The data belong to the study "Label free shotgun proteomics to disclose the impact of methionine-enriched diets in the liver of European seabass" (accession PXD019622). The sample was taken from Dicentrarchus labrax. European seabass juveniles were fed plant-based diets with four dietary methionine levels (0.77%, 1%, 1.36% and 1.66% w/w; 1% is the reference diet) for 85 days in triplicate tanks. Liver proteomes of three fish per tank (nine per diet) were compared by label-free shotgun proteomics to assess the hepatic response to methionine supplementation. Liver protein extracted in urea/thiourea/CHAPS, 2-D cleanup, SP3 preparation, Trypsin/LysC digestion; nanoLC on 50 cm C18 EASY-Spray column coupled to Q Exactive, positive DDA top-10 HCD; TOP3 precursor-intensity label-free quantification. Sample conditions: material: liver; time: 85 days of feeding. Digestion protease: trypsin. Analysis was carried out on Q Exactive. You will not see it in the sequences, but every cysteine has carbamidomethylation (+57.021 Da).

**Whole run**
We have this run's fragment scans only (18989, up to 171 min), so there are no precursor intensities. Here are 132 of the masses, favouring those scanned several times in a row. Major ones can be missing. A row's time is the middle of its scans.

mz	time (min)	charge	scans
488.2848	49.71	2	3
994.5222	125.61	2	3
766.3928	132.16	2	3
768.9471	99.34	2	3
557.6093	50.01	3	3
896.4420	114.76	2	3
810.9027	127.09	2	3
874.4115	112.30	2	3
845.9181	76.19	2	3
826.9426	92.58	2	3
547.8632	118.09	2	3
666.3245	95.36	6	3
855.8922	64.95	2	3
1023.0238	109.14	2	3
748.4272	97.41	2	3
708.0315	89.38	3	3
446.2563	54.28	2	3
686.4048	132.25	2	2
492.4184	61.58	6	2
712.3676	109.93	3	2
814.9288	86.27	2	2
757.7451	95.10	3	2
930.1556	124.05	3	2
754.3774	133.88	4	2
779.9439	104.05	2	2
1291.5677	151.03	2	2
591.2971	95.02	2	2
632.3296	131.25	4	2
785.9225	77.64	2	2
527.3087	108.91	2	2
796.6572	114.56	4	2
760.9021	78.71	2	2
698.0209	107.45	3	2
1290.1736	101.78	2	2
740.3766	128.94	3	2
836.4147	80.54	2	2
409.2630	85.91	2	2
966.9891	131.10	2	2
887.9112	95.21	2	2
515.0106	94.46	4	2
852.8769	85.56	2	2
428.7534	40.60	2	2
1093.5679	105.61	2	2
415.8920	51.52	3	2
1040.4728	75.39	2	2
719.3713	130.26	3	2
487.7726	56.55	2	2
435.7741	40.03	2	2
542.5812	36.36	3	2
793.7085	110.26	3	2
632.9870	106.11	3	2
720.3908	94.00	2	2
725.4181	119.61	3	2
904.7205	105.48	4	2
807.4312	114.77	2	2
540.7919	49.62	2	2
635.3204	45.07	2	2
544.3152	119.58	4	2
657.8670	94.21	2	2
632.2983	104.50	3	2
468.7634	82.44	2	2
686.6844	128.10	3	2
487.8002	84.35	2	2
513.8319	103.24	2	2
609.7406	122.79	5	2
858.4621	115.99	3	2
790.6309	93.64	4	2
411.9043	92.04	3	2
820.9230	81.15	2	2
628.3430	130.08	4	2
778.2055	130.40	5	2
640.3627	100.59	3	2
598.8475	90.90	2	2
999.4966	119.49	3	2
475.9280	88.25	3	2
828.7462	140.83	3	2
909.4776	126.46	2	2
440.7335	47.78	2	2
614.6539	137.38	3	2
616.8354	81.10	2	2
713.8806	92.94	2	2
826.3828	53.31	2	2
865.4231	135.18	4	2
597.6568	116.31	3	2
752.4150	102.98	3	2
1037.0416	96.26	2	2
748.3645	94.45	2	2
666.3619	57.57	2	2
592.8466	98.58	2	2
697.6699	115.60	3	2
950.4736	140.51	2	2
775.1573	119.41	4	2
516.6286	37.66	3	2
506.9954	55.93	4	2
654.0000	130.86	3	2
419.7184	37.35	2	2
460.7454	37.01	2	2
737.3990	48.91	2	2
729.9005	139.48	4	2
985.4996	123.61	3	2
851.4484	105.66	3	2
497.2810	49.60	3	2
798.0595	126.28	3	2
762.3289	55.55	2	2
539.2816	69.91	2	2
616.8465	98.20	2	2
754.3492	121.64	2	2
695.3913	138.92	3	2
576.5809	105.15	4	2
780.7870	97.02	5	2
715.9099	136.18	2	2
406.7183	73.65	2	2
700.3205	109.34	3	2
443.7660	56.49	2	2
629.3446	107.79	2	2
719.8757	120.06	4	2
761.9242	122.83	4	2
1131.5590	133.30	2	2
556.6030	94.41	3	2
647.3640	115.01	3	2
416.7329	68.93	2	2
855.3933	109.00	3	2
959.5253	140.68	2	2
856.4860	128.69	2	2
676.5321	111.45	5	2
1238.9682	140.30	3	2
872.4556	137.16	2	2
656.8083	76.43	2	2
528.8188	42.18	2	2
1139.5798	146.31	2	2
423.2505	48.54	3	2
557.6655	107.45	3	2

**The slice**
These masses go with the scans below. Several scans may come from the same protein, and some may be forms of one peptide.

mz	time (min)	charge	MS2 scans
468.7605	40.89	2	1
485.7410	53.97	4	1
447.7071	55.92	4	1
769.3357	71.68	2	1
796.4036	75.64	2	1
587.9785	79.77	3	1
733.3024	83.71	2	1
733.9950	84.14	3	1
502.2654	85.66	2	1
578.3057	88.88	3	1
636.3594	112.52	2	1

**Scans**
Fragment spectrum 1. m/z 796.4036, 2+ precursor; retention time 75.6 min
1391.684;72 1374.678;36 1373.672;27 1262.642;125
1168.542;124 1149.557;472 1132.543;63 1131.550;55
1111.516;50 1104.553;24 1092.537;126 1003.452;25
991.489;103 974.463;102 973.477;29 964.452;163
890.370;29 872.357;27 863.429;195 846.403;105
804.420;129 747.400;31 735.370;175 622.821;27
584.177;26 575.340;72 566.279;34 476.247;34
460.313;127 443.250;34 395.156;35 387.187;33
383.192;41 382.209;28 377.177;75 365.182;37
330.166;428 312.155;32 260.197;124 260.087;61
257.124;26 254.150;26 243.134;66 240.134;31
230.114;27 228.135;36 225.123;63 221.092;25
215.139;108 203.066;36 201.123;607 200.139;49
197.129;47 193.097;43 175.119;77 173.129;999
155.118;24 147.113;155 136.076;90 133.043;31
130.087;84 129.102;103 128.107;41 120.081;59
Interpreted peaks:
147.113 y1 +K
260.197 y2 +L
460.313 y4 +SI
575.340 y5 +D
735.370 y6 +C
863.429 y7 +Q
991.489 y8 +Q
1092.537 y9 +T
1149.557 y10 +G
1262.642 y11 +L
1391.684 y12 +E
201.123 b2 +SI
330.166 b3 +E
443.250 b4 +L
129.102 y1-H2O
130.087 y1-NH3
846.403 y7-NH3
973.477 y8-H2O
974.463 y8-NH3
1131.550 y10-H2O
566.279 y10-H2O(2+)
622.821 y11-H2O(2+)
1373.672 y12-H2O
312.155 b3-H2O
173.129 a2
203.066 int. DS
215.139 int. IE-CO
225.123 int. IE-H2O
230.114 int. TQ
243.134 int. IE
257.124 int. QQ
133.043 imm C(cam)
1132.543 y10-H2O+i
1374.678 y12-H2O+i
Match: SIELGTQQCDSILK
Assignment confidence: 99%
From: UDP-glucuronosyltransferase (A0A8C4IFW2)

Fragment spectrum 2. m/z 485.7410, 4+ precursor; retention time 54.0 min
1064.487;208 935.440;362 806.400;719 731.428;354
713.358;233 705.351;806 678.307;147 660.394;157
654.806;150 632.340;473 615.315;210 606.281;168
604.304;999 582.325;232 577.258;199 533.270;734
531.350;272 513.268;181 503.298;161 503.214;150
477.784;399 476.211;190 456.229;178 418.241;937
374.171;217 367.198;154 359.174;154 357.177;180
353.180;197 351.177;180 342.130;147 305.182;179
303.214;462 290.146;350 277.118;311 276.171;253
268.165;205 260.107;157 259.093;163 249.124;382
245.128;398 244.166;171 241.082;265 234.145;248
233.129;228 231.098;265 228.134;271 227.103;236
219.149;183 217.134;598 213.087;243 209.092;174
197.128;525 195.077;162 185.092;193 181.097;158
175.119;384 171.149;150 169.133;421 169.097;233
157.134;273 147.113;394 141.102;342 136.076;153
Interpreted peaks:
147.113 y1 +K
303.214 y2 +R
418.241 y3 +D
533.270 y4 +D
604.304 y5 +A
705.351 y6 +T
353.180 y6(2+)
806.400 y7 +T
935.440 y8 +E
1064.487 y9 +E
606.281 y10(2+) +F
654.806 y11(2+) +P
276.171 b2 +FK
503.298 b4 +LN
632.340 b5 +E
615.315 b5-NH3
357.177 int. LNE
374.171 int. EPF
503.214 int. EPFE
Match: FKLNEPFEETTADDRK
Assignment confidence: 99%
From: Cellular retinoic acid-binding protein 1 (A0A8C4HPY6)

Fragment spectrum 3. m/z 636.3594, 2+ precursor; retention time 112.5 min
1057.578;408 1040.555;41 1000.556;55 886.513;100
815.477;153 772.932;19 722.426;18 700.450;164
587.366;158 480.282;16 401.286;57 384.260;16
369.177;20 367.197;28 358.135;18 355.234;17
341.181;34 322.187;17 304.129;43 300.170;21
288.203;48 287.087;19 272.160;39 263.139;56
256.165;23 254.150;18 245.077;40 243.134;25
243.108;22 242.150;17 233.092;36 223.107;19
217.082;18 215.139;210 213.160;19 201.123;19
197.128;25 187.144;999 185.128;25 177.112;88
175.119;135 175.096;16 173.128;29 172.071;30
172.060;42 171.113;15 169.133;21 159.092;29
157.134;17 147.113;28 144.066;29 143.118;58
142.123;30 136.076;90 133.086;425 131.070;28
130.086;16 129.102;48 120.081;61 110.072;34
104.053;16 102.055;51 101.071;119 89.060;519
Interpreted peaks:
175.119 y1 +R
288.203 y2 +I
401.286 y3 +L
587.366 y4 +W
700.450 y5 +I
815.477 y6 +D
886.513 y7 +A
1000.556 y8 +N
1057.578 y9 +G
215.139 b2 +TL
272.160 b3 +G
384.260 y3-NH3
1040.555 y9-NH3
197.128 b2-H2O
254.150 b3-H2O
369.177 b4-NH3
187.144 a2
143.118 int. LG-CO
171.113 int. LG
172.071 int. GN
243.108 int. GNA
300.170 int. IW
358.135 int. GNAD
159.092 imm W
Match: TLGNADIWLIR
Assignment confidence: 99%
From: UDP-glucuronosyltransferase (A0A8C4IFW2)

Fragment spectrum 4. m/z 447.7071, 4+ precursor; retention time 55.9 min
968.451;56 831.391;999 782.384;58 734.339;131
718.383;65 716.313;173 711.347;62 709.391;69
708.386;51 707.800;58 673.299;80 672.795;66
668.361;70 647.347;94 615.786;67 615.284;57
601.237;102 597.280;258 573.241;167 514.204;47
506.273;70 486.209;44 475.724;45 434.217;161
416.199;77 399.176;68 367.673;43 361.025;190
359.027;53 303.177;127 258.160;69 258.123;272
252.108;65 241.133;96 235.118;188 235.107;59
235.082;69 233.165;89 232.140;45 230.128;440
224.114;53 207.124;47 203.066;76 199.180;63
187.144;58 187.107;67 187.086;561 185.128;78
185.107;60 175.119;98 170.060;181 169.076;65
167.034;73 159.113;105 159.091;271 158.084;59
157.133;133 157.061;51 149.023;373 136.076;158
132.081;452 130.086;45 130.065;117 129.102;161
Interpreted peaks:
175.119 y1 +R
232.140 y2 +G
303.177 y3 +A
434.217 y4 +M
597.280 y5 +Y
734.339 y6 +H
367.673 y6(2+)
831.391 y7 +P
416.199 y7(2+)
968.451 y8 +H
615.284 y10(2+) +FN
672.795 y11(2+) +D
716.313 y12(2+) +S
258.123 b2 +AW
707.800 y12-NH3(2+)
230.128 a2
159.113 int. VS-CO
187.107 int. VS
203.066 int. SD
207.124 int. HP-CO
224.114 int. NH-CO
235.118 int. HP
252.108 int. NH
399.176 int. FNH
514.204 int. DFNH
136.076 imm Y
159.091 imm W
615.786 y10(2+)+i
673.299 y11(2+)+i
Match: AWVSDFNHPHYMAGR
Assignment confidence: 99%
From: Cytosolic non-specific dipeptidase (cndp2, A0A8C4EXP8)

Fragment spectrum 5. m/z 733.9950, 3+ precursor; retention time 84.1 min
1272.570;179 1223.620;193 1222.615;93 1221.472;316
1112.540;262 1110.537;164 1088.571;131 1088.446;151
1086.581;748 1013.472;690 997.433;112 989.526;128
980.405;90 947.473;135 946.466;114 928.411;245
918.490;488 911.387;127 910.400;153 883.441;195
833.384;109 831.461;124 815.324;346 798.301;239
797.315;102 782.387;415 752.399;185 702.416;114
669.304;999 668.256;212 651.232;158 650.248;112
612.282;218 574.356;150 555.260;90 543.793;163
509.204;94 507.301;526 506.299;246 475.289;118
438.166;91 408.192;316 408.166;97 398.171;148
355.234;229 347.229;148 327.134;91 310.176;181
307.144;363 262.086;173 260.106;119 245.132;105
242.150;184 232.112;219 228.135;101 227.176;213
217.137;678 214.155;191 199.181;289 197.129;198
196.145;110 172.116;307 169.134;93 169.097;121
Interpreted peaks:
1221.472 y10
327.134 y5-H2O(2+)
Match: FVGTWKM[Oxidation]ISSDNFDDYMK
Assignment confidence: 55%
From: Cellular retinoic acid-binding protein 1 (A0A8C4HPY6), if the peptide is right

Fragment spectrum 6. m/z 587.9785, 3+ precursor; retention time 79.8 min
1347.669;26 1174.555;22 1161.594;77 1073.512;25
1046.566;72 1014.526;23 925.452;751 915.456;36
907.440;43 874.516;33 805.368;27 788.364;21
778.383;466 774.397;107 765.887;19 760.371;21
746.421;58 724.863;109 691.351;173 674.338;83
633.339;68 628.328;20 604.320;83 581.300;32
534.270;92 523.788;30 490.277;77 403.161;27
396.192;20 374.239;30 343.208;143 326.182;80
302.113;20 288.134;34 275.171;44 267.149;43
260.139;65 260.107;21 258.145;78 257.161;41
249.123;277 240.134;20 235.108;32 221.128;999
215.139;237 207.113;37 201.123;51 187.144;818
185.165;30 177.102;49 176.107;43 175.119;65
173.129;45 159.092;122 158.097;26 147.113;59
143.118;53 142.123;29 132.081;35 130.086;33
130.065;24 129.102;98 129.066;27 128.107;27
Interpreted peaks: nothing assigned
Match: unidentified

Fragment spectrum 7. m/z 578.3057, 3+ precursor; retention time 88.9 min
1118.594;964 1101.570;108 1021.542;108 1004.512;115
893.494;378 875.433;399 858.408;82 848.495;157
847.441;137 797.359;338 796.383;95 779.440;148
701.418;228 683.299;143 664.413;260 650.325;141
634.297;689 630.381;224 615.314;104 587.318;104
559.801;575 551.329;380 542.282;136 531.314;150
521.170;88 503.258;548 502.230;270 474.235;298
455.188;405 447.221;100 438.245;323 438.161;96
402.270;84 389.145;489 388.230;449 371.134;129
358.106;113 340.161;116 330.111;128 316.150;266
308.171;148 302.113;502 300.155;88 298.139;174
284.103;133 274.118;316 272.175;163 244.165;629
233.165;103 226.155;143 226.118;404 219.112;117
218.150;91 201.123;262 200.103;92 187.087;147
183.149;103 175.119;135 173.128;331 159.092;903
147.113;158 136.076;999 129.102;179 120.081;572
Interpreted peaks:
147.113 y1 +K
244.165 y2 +P
438.245 y4 +GH
551.329 y5 +L
664.413 y6 +L
779.440 y7 +D
1021.542 y9 +QN
1118.594 y10 +P
559.801 y10(2+)
201.123 b2 +LS
316.150 b3 +D
502.230 b4 +W
615.314 b5 +I
129.102 y1-H2O
226.155 y2-H2O
1004.512 y9-NH3
1101.570 y10-NH3
298.139 b3-H2O
173.128 a2
474.235 a4
587.318 a5
308.171 int. LGH
340.161 int. PQN
371.134 int. SDW-H2O
389.145 int. SDW
455.188 int. PQND
159.092 imm W
Match: LSDWIPQNDLLGHPK
Assignment confidence: 99%
From: UDP-glucuronosyltransferase (A0A8C4IFW2)

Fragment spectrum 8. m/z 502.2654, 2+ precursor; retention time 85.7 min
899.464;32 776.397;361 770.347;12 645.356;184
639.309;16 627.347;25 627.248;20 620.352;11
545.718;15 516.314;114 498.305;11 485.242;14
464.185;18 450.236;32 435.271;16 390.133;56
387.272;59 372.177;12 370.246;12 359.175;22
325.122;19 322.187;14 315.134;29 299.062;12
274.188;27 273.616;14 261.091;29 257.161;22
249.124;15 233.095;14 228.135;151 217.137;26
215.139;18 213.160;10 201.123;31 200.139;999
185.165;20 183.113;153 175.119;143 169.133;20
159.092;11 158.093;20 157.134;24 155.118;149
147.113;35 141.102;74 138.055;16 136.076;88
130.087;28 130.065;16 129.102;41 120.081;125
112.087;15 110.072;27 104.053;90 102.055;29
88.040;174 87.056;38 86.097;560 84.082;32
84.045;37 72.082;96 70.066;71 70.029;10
Interpreted peaks:
175.119 y1 +R
274.188 y2 +V
387.272 y3 +L
516.314 y4 +E
645.356 y5 +E
776.397 y6 +M
228.135 b2 +NI
359.175 b3 +M
158.093 y1-NH3
257.161 y2-NH3
370.246 y3-NH3
498.305 y4-H2O
627.347 y5-H2O
87.056 a1
200.139 a2
185.165 int. LV-CO
213.160 int. LV
233.095 int. ME-CO
261.091 int. ME
372.177 int. EEL
390.133 int. MEE
72.082 imm V
84.045 imm E-H2O
86.097 imm L/I
102.055 imm E
104.053 imm M
112.087 imm R-NH3
Match: NIMEELVR
Assignment confidence: 99%
From: UDP-glucuronosyltransferase (A0A8C4IFW2)

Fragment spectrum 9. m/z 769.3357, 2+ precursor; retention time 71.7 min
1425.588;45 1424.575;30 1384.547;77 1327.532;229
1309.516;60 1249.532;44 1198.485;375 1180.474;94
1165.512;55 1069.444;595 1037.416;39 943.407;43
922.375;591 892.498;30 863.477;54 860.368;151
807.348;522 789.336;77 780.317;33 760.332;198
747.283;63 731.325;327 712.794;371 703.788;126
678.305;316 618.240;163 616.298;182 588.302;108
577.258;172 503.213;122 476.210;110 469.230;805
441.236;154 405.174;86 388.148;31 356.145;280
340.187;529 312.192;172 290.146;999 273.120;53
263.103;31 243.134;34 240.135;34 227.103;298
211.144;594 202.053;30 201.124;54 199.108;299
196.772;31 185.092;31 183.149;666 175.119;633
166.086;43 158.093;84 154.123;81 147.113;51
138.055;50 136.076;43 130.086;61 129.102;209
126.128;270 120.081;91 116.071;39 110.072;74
Interpreted peaks:
175.119 y1 +R
290.146 y2 +D
405.174 y3 +D
476.210 y4 +A
577.258 y5 +T
678.305 y6 +T
807.348 y7 +E
1424.575 y12
712.794 y12(2+)
731.325 b6
860.368 b7 +E
158.093 y1-NH3
273.120 y2-NH3
388.148 y3-NH3
789.336 y7-H2O
703.788 y12-H2O(2+)
943.407 b8-H2O
201.124 a2
760.332 parent-H2O(2+)
503.213 int. EPFE
120.081 imm F
1425.588 y12+i
Match: LN[Deamidated]EPFEETTADDR
Assignment confidence: 98%
From: Cellular retinoic acid-binding protein 1 (A0A8C4HPY6)

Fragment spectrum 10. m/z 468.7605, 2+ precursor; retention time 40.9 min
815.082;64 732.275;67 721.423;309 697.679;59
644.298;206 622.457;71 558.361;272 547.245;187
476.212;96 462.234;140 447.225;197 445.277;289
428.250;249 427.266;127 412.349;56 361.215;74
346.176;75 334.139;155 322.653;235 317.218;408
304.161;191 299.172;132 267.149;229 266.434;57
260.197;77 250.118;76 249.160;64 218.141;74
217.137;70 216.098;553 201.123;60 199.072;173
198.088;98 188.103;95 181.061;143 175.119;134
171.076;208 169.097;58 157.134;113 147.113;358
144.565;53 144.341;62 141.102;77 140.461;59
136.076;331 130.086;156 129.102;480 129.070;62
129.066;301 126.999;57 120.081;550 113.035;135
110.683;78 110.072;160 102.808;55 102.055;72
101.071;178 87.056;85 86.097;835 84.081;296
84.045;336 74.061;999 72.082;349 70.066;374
Interpreted peaks:
147.113 y1 +K
260.197 y2 +I
317.218 y3 +G
445.277 y4 +Q
558.361 y5 +I
721.423 y6 +Y
361.215 y6(2+)
216.098 b2 +TN
129.102 y1-H2O
130.086 y1-NH3
427.266 y4-H2O
428.250 y4-NH3
198.088 b2-H2O
199.072 b2-NH3
74.061 a1
188.103 a2
299.172 int. IQG
462.234 int. YIQG
84.045 imm Q-NH3
84.081 imm K-NH3
86.097 imm L/I
87.056 imm N
101.071 imm Q
136.076 imm Y
Match: TNYIQGIK
Assignment confidence: 99%
From: Cytosolic non-specific dipeptidase (cndp2, A0A8C4EXP8)

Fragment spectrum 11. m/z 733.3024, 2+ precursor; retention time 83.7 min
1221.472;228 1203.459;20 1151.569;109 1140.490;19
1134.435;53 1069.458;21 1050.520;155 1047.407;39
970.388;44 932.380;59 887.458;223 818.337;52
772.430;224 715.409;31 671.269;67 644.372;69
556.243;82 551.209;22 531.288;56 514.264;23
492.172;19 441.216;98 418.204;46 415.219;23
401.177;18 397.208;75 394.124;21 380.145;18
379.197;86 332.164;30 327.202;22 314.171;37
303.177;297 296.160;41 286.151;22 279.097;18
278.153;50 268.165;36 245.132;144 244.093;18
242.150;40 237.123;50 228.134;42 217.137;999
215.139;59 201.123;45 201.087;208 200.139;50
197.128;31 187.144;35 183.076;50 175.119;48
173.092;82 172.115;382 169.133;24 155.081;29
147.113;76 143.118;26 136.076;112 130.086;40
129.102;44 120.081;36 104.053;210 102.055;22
Interpreted peaks:
147.113 y1 +K
278.153 y2 +M
441.216 y3 +Y
556.243 y4 +D
671.269 y5 +D
818.337 y6 +F
932.380 y7 +N
1047.407 y8 +D
1134.435 y9 +S
1221.472 y10 +S
245.132 b2 +MI
332.164 b3 +S
129.102 y1-H2O
130.086 y1-NH3
1203.459 y10-H2O
217.137 a2
201.123 int. IS
279.097 int. DY
394.124 int. DDY
492.172 int. DNFD
104.053 imm M
120.081 imm F
136.076 imm Y
Match: MISSDNFDDYMK
Assignment confidence: 99%
From: Cellular retinoic acid-binding protein 1 (A0A8C4HPY6)
Likely co-fragmented peptide: EALTYDGALLDQR, 2+, precursor 732.87. Ions: y1 175.119, b2 201.087, y2 303.177, b3 314.171, b4 415.219, y3 418.204, y4 531.288, y5 644.372, y6 715.409, y7 772.430, y8 887.458, y9 1050.520, y10 1151.569

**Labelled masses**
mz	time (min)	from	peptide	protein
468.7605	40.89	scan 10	TNYIQGIK	cndp2
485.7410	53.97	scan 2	FKLNEPFEETTADDRK	Cellular retinoic acid-binding protein 1 (A0A8C4HPY6)
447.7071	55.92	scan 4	AWVSDFNHPHYMAGR	cndp2
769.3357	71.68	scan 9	LN[Deamidated]EPFEETTADDR	Cellular retinoic acid-binding protein 1 (A0A8C4HPY6)
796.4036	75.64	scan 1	SIELGTQQCDSILK	UDP-glucuronosyltransferase (A0A8C4IFW2)
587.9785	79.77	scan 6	unassigned	-
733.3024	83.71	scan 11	MISSDNFDDYMK	Cellular retinoic acid-binding protein 1 (A0A8C4HPY6)
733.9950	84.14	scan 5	FVGTWKM[Oxidation]ISSDNFDDYMK (uncertain)	Cellular retinoic acid-binding protein 1 (A0A8C4HPY6), if the peptide is right
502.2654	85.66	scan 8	NIMEELVR	UDP-glucuronosyltransferase (A0A8C4IFW2)
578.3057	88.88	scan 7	LSDWIPQNDLLGHPK	UDP-glucuronosyltransferase (A0A8C4IFW2)
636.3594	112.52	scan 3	TLGNADIWLIR	UDP-glucuronosyltransferase (A0A8C4IFW2)

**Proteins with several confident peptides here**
- Scans 1, 3, 7 and 8: 4 peptides of UDP-glucuronosyltransferase (A0A8C4IFW2). These scans cover residues 37-44, 119-132, 249-259 and 353-367 of its 529 residues.
- Scans 2, 9 and 11: 3 peptides of Cellular retinoic acid-binding protein 1 (A0A8C4HPY6). These scans cover residues 85-96 and 140-155 of its 208 residues. Scan 5 may belong here too.
- Scans 4 and 10: 2 peptides of Cytosolic non-specific dipeptidase (cndp2, A0A8C4EXP8). These scans cover residues 384-398 and 454-461 of its 469 residues.